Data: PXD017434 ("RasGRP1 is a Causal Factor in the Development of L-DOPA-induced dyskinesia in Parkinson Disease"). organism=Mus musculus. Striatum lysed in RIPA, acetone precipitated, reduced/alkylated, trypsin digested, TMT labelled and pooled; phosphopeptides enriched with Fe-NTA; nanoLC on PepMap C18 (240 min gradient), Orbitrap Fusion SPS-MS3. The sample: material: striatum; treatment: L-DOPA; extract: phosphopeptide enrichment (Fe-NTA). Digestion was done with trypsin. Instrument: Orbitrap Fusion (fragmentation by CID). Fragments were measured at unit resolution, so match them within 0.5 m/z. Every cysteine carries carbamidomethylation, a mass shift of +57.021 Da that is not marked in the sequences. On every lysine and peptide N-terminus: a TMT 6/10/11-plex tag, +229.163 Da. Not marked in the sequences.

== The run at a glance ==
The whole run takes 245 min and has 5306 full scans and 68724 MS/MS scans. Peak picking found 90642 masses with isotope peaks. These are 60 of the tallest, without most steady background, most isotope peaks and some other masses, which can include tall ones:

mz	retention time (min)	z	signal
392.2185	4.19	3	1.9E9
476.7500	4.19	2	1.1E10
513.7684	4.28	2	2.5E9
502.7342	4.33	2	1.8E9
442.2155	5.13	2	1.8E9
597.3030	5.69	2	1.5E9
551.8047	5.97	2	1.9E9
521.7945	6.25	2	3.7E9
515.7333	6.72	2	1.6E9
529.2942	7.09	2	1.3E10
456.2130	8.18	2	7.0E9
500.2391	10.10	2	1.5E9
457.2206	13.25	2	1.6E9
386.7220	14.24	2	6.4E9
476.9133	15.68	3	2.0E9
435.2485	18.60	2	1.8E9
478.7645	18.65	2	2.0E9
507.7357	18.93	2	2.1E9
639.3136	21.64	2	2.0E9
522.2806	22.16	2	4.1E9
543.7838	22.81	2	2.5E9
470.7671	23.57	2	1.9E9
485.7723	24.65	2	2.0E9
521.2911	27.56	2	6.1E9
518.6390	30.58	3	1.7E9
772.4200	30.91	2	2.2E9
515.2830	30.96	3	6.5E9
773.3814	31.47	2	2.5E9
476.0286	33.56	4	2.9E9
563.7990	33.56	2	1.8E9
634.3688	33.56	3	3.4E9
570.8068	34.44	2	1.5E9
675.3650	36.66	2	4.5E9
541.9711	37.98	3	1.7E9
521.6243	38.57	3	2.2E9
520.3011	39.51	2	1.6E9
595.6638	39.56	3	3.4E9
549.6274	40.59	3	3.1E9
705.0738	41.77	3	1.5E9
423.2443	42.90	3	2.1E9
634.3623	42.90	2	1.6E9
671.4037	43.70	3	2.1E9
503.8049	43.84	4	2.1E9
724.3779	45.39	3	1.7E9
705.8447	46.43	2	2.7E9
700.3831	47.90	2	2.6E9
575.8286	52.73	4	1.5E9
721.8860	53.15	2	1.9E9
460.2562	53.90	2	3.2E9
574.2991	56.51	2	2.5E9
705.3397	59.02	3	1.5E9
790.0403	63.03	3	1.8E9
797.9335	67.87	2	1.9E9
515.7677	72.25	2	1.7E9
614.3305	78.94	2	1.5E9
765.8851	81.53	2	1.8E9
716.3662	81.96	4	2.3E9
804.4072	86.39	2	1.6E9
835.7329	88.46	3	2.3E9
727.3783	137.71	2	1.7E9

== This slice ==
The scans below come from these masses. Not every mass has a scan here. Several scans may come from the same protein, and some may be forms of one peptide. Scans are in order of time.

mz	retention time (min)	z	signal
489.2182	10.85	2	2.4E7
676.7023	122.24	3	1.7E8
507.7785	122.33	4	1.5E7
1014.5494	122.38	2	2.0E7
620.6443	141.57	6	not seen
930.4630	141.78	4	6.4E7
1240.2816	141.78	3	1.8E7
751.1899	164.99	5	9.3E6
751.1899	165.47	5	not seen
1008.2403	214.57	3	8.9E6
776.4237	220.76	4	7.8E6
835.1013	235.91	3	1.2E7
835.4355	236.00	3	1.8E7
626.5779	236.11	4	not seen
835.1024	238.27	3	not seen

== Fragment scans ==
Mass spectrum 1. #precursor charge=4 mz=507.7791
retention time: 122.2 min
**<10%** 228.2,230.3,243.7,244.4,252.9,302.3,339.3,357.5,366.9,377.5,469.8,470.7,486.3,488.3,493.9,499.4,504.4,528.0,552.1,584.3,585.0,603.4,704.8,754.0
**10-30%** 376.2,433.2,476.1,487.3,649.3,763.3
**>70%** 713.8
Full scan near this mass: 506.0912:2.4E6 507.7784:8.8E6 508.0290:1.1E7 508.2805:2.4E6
Fragment annotation:
302.3 → y3 2+
376.2 → y1
470.7 → b6 2+
486.3 → y2-H2O
487.3 → y2-NH3
488.3 → y2-NH3 iso1
504.4 → y2
528.0 → b7 2+
584.3 → b8 2+
649.3 → b9 2+
713.8 → b11-H3PO4 2+ or b10 2+
763.3 → b11 2+
Top candidate: HVPS(ph)PLNLEEVQK (confidence 99%)
Protein: SH3-containing GRB2-like protein 3-interacting protein 1 (Sgip1, Q8VD37)

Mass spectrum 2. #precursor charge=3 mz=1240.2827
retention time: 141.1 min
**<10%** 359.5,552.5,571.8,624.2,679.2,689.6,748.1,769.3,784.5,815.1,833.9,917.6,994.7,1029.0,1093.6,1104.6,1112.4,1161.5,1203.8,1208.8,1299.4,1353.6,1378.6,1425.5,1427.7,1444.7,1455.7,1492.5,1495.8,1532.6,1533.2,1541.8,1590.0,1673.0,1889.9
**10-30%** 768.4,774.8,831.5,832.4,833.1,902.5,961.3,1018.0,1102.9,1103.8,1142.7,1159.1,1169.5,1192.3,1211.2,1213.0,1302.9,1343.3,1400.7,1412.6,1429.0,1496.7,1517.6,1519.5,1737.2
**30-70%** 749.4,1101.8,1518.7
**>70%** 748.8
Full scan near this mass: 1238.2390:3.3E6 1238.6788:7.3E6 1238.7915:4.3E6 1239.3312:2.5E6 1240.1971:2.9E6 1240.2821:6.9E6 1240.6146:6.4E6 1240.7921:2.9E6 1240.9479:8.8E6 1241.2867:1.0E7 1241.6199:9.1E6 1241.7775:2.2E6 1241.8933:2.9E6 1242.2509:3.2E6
Fragment annotation:
748.8 → y17 2+
768.4 → b5-H3PO4
769.3 → b5-H3PO4 iso1
831.5 → y9
902.5 → y10
1018.0 → y23 2+
1101.8 → y25 2+
1104.6 → b9-H3PO4
1112.4 → b21-H3PO4 2+
1161.5 → b21 2+
1378.6 → y31 2+
1444.7 → b28 2+
1495.8 → y17
1517.6 → b12 or y33 2+
1518.7 → y34-H3PO4 2+
1590.0 → b32-H2O 2+
Top candidate: EQVVT(ph)PPAASDIPADSPAPAPPGPTGSAGPPGPPGPR (confidence 80%); alternatively EQVVTPPAAS(ph)DIPADSPAPAPPGPTGSAGPPGPPGPR (confidence 10%)
Same sequence; the site is what is uncertain.
Protein: SH3-containing GRB2-like protein 3-interacting protein 1 (Sgip1, Q8VD37)

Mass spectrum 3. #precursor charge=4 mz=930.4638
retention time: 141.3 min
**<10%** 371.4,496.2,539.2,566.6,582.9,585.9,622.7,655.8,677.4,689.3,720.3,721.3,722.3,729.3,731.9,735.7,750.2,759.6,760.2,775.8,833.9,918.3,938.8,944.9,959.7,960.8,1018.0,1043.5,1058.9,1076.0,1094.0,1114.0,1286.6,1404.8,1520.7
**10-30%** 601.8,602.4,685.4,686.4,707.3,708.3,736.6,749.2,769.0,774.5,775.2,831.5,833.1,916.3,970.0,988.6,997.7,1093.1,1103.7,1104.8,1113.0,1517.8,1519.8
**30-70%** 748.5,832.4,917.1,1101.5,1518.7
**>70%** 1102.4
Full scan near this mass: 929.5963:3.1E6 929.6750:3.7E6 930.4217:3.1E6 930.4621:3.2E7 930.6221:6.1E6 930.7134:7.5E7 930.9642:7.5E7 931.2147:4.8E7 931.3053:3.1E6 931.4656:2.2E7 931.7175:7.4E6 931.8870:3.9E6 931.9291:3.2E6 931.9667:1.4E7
Fragment annotation:
677.4 → y7
685.4 → b4
748.5 → y17 2+
774.5 → y8
775.2 → y18-H2O 2+
831.5 → y9
832.4 → y19 2+
916.3 → y21 2+
1018.0 → y23 2+
1043.5 → b7-NH3
1101.5 → y25 2+
1103.7 → b20-H2O 2+ or a8
1104.8 → b9-H3PO4
1113.0 → b20 2+
1286.6 → b24 2+
1404.8 → b11
1517.8 → b12 or y33 2+
1518.7 → y34-H3PO4 2+
Top candidate: EQVVT(ph)PPAASDIPADSPAPAPPGPTGSAGPPGPPGPR (confidence 85%)
Protein: SH3-containing GRB2-like protein 3-interacting protein 1 (Sgip1, Q8VD37)

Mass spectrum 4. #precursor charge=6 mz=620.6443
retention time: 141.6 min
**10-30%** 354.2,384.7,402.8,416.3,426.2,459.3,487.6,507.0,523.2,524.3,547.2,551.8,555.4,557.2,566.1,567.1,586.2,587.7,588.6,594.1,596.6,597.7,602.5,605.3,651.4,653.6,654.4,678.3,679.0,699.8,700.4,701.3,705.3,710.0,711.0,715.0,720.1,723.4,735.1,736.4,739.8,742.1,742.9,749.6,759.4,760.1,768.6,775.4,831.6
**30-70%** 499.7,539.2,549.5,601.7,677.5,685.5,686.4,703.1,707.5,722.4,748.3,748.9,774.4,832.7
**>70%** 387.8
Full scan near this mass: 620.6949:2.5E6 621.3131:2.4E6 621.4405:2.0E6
Same neutral mass as scan 3, in a different charge state and at about the same time. The peaks in common include that scan's b4, y7, y8, y9 and y19 2+.
Fragment annotation:
387.8 → y8 2+
426.2 → y4
459.3 → a2
677.5 → y7
678.3 → y7 iso1
685.5 → b4
768.6 → b5-H3PO4
774.4 → y8
775.4 → y8 iso1
831.6 → y9
832.7 → y19 2+
Top candidate: EQVVT(ph)PPAASDIPADSPAPAPPGPTGSAGPPGPPGPR (confidence 65%); alternatively EQVVTPPAASDIPADS(ph)PAPAPPGPTGSAGPPGPPGPR (confidence 15%); alternatively EQVVTPPAAS(ph)DIPADSPAPAPPGPTGSAGPPGPPGPR (confidence 5%)
Same sequence; the site is what is uncertain.
Protein: SH3-containing GRB2-like protein 3-interacting protein 1 (Sgip1, Q8VD37)

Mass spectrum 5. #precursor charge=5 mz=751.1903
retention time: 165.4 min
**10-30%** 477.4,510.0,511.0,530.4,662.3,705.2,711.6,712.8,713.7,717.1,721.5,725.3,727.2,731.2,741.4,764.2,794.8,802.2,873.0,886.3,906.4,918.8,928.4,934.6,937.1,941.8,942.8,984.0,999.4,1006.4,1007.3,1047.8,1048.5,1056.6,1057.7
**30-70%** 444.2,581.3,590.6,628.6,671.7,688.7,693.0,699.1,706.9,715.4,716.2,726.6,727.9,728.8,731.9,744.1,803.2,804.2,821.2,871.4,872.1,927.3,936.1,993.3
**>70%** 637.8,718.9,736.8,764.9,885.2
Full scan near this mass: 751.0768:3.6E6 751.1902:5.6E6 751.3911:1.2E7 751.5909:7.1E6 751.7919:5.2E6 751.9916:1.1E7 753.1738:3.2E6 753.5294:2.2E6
Fragment annotation:
530.4 → y5
662.3 → y15 3+
688.7 → b8 2+
731.9 → precursor-H3PO4 5+
741.4 → b5-NH3
871.4 → y13 2+
885.2 → b11 2+
936.1 → y14 2+
941.8 → b12 2+
1006.4 → b13 2+
1056.6 → b14 2+
Top candidate: VAEQTFIKDDYLETLSS(ph)PKECGLGQR (confidence 80%); alternatively VAEQTFIKDDYLETLS(ph)SPKECGLGQR (confidence 10%)
Same sequence; the site is what is uncertain.
Protein: SH3-containing GRB2-like protein 3-interacting protein 1 (Sgip1, Q8VD37)

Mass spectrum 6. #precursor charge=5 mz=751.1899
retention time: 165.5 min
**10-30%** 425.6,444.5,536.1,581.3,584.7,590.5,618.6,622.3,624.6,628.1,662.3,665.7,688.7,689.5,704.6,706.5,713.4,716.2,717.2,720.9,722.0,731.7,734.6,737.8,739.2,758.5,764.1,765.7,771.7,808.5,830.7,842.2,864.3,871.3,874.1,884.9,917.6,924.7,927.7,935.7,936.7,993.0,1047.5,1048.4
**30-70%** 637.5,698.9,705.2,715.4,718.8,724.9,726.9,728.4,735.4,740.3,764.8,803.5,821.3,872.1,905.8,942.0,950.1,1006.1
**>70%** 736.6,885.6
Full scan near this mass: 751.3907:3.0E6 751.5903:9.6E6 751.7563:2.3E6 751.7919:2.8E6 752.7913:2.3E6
Fragment annotation:
637.5 → y9 2+
688.7 → b8 2+
731.7 → precursor-H3PO4 5+
758.5 → b5
803.5 → b10 2+
950.1 → y20 3+
1006.1 → b13 2+
Top candidate: VAEQTFIKDDYLETLSS(ph)PKECGLGQR (confidence 80%); alternatively VAEQTFIKDDYLETLS(ph)SPKECGLGQR (confidence 10%)
Same sequence; the site is what is uncertain.
Protein: SH3-containing GRB2-like protein 3-interacting protein 1 (Sgip1, Q8VD37)

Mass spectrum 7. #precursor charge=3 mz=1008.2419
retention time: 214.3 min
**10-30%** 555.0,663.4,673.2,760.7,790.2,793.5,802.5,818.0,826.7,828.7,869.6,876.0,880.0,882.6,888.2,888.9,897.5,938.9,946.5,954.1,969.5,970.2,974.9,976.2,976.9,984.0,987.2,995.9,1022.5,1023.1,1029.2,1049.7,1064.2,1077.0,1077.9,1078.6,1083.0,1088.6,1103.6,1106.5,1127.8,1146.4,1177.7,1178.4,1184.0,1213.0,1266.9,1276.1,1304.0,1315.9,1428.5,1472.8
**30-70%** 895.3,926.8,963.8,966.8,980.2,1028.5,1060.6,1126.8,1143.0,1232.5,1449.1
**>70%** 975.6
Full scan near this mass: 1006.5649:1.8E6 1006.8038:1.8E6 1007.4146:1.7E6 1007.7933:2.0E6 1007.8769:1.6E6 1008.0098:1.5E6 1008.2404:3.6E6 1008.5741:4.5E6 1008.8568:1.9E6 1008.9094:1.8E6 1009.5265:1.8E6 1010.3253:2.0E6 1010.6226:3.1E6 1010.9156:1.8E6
Fragment annotation:
555.0 → b6-H3PO4 2+
673.2 → y4
818.0 → b10 2+
826.7 → b11-H3PO4 2+
869.6 → y6
926.8 → b13-H3PO4 2+ or y7
1028.5 → b15-H3PO4 2+
1232.5 → b18 2+
1276.1 → b19 2+ or y19 2+
Top candidate: IEKLPS(ph)ISDLDSIFGPVLSPK (confidence 55%); alternatively IEKLPSIS(ph)DLDSIFGPVLSPK (confidence 30%); alternatively IEKLPSISDLDS(ph)IFGPVLSPK (confidence 15%)
Same sequence; the site is what is uncertain.
Protein: SH3-containing GRB2-like protein 3-interacting protein 1 (Sgip1, Q8VD37)

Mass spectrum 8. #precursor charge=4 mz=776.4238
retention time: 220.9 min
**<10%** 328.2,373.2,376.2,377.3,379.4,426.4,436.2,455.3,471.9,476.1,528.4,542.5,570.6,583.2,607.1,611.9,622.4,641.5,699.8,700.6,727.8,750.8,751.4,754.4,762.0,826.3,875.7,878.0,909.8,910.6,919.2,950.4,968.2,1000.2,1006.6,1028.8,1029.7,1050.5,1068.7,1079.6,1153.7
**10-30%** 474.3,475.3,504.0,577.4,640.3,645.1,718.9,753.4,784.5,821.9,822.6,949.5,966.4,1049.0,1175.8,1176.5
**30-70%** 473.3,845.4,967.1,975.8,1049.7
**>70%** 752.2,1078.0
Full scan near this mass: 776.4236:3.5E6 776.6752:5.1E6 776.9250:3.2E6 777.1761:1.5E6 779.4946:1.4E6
Fragment annotation:
328.2 → y4-H3PO4 2+
376.2 → y1
426.4 → y6-H3PO4 2+
473.3 → y2
474.3 → y2 iso1
475.3 → y6 2+
504.0 → y7 2+
528.4 → y8-H3PO4 2+
577.4 → y8 2+
622.4 → y3-H2O
640.3 → y3
641.5 → y3 iso1
752.2 → precursor-H3PO4 4+
845.4 → y19-H3PO4 3+
919.2 → b12 2+
949.5 → y6
950.4 → y6 iso1
975.8 → b13 2+
1000.2 → b14-H3PO4 2+
1006.6 → y7
1028.8 → b15-H3PO4 2+
1049.0 → b14 2+
1078.0 → b15 2+
1153.7 → y8
1175.8 → b17 2+
Top candidate: IEKLPSIS(ph)DLDSIFGPVLS(ph)PK (confidence 60%); alternatively IEKLPS(ph)ISDLDSIFGPVLS(ph)PK (confidence 35%); alternatively IEKLPSISDLDS(ph)IFGPVLS(ph)PK (confidence 5%)
Same sequence; the site is what is uncertain.
Protein: SH3-containing GRB2-like protein 3-interacting protein 1 (Sgip1, Q8VD37)

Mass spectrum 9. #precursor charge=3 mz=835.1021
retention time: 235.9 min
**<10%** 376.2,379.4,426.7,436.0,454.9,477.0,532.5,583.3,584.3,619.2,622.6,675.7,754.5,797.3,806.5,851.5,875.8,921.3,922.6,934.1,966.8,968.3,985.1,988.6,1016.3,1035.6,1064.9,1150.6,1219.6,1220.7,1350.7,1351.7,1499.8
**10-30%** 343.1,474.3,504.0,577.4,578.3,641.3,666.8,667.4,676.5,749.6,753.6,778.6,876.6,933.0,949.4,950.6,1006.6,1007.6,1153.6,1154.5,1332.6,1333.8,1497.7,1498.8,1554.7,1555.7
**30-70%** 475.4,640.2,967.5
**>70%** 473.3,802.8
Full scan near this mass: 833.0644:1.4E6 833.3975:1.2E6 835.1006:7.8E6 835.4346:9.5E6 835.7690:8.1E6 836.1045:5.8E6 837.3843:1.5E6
Fragment annotation:
343.1 → b1
376.2 → y1
454.9 → y7-H3PO4 2+
473.3 → y2
474.3 → y2 iso1
475.4 → y6 2+
504.0 → y7 2+
577.4 → y8 2+
619.2 → b9 2+
640.2 → y3
641.3 → y3 iso1
666.8 → b10-H2O 2+
675.7 → b10 2+
749.6 → b11 2+
753.6 → y4
802.8 → precursor-H3PO4 3+
851.5 → y6-H3PO4
875.8 → b14 2+
922.6 → b6
933.0 → b15 2+
949.4 → y6
988.6 → y7-H2O
1006.6 → y7
1007.6 → y7 iso1
1016.3 → b16 2+
1035.6 → b7
1150.6 → b8
1153.6 → y8
1219.6 → b9-H2O
1220.7 → b9-H2O iso1
1332.6 → b10-H2O
1350.7 → b10
1497.7 → b11
1554.7 → b12
Top candidate: LPS(ph)ISDLDSIFGPVLS(ph)PK (confidence 80%); alternatively LPSIS(ph)DLDSIFGPVLS(ph)PK (confidence 20%)
Same sequence; the site is what is uncertain.
Protein: SH3-containing GRB2-like protein 3-interacting protein 1 (Sgip1, Q8VD37)

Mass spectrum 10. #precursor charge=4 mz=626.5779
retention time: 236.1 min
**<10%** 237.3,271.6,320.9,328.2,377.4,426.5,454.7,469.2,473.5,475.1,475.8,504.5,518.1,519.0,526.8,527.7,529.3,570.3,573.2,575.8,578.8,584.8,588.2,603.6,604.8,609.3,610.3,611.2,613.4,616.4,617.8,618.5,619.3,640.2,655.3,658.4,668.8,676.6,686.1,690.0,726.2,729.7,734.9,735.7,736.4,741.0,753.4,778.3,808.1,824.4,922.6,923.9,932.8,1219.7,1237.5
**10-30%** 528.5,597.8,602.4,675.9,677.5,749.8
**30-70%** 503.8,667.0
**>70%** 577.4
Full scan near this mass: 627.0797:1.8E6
Fragment annotation:
271.6 → y3-H3PO4 2+
328.2 → y4-H3PO4 2+
454.7 → y7-H3PO4 2+
473.5 → y2
503.8 → y7 2+
528.5 → y8-H3PO4 2+
570.3 → b9-H3PO4 2+
577.4 → y8 2+
602.4 → precursor-H3PO4 4+
619.3 → b9 2+
655.3 → y4-H3PO4
667.0 → b10-H2O 2+
675.9 → b10 2+
677.5 → y10 2+
686.1 → y11-H3PO4 2+
734.9 → y11 2+
749.8 → b11 2+
753.4 → y4
922.6 → b6
1237.5 → b9
Top candidate: LPSIS(ph)DLDSIFGPVLS(ph)PK (confidence 65%); alternatively LPS(ph)ISDLDSIFGPVLS(ph)PK (confidence 30%)
Same sequence; the site is what is uncertain.
Protein: SH3-containing GRB2-like protein 3-interacting protein 1 (Sgip1, Q8VD37)

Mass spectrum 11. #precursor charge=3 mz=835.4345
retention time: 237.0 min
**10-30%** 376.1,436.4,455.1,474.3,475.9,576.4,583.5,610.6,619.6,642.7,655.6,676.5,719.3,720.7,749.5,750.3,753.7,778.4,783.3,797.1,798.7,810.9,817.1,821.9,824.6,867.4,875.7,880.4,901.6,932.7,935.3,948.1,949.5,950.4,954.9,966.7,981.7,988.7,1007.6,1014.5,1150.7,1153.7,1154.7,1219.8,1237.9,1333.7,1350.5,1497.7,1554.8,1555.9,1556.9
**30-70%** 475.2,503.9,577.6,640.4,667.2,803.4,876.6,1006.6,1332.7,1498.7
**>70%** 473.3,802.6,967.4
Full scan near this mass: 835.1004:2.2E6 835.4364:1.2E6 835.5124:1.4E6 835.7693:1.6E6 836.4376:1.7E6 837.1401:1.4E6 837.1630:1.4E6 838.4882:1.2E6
Fragment annotation:
473.3 → y2
474.3 → y2 iso1
475.2 → y6 2+
503.9 → y7 2+
577.6 → y8 2+
619.6 → b9 2+
640.4 → y3
667.2 → b10-H2O 2+
749.5 → b11 2+
802.6 → precursor-H3PO4 3+
932.7 → b15 2+
949.5 → y6
950.4 → y6 iso1
967.4 → b16-H3PO4 2+
1006.6 → y7
1007.6 → y7 iso1
1150.7 → b8
1153.7 → y8
1154.7 → y8 iso1
1332.7 → b10-H2O
1333.7 → b10-H2O iso1
1350.5 → b10
1497.7 → b11
1554.8 → b12
1555.9 → b12 iso1
Top candidate: LPS(ph)ISDLDSIFGPVLS(ph)PK isolated at M+1 (confidence 65%); alternatively LPSIS(ph)DLDSIFGPVLS(ph)PK isolated at M+1 (confidence 15%)
Same sequence; the site is what is uncertain.
Protein: SH3-containing GRB2-like protein 3-interacting protein 1 (Sgip1, Q8VD37)

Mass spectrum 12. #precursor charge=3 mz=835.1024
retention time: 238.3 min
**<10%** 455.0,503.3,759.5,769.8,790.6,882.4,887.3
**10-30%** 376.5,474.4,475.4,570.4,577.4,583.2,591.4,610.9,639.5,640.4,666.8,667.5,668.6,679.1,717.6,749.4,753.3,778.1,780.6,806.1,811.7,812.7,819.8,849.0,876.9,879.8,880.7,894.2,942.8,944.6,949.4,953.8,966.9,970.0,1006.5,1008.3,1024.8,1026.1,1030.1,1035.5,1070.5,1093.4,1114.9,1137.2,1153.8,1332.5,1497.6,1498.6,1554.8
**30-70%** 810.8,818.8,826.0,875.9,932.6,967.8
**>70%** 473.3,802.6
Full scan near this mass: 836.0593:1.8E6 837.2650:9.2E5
Fragment annotation:
455.0 → y7-H3PO4 2+
473.3 → y2
474.4 → y2 iso1
570.4 → b9-H3PO4 2+
577.4 → y8 2+
640.4 → y3
666.8 → b10-H2O 2+
749.4 → b11 2+
753.3 → y4
778.1 → b12 2+
802.6 → precursor-H3PO4 3+
849.0 → y13 2+
875.9 → b14 2+
932.6 → b15 2+
949.4 → y6 or y15 2+
966.9 → b16-H3PO4 2+
1006.5 → y7
1035.5 → b7
1497.6 → b11
1498.6 → b11 iso1
1554.8 → b12
Top candidate: LPS(ph)ISDLDSIFGPVLS(ph)PK (confidence 60%); alternatively LPSIS(ph)DLDSIFGPVLS(ph)PK (confidence 25%); alternatively LPSISDLDS(ph)IFGPVLS(ph)PK (confidence 15%)
Same sequence; the site is what is uncertain.
Protein: SH3-containing GRB2-like protein 3-interacting protein 1 (Sgip1, Q8VD37)

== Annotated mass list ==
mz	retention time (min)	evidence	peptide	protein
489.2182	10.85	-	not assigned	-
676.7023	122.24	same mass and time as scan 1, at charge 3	HVPS(ph)PLNLEEVQK	Sgip1
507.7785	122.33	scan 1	HVPS(ph)PLNLEEVQK	Sgip1
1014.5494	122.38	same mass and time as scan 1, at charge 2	HVPS(ph)PLNLEEVQK	Sgip1
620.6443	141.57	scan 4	EQVVT(ph)PPAASDIPADSPAPAPPGPTGSAGPPGPPGPR (site uncertain)	Sgip1
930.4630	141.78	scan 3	EQVVT(ph)PPAASDIPADSPAPAPPGPTGSAGPPGPPGPR	Sgip1
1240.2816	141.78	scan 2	EQVVT(ph)PPAASDIPADSPAPAPPGPTGSAGPPGPPGPR (site uncertain)	Sgip1
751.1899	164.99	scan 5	VAEQTFIKDDYLETLSS(ph)PKECGLGQR (site uncertain)	Sgip1
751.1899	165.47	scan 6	VAEQTFIKDDYLETLSS(ph)PKECGLGQR (site uncertain)	Sgip1
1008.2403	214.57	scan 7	IEKLPS(ph)ISDLDSIFGPVLSPK (site uncertain)	Sgip1
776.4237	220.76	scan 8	IEKLPSIS(ph)DLDSIFGPVLS(ph)PK (site uncertain)	Sgip1
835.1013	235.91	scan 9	LPS(ph)ISDLDSIFGPVLS(ph)PK (site uncertain)	Sgip1
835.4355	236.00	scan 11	LPS(ph)ISDLDSIFGPVLS(ph)PK isolated at M+1 (site uncertain)	Sgip1
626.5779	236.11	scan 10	LPSIS(ph)DLDSIFGPVLS(ph)PK (site uncertain)	Sgip1
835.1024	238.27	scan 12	LPS(ph)ISDLDSIFGPVLS(ph)PK (site uncertain)	Sgip1

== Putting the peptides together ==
- Scans 1, 2, 3, 4, 5, 6, 7, 8, 9, 10, 11 and 12: 5 peptides of SH3-containing GRB2-like protein 3-interacting protein 1 (Sgip1, Q8VD37). These scans cover residues 282-302, 331-380 and 382-407 of its 806 residues.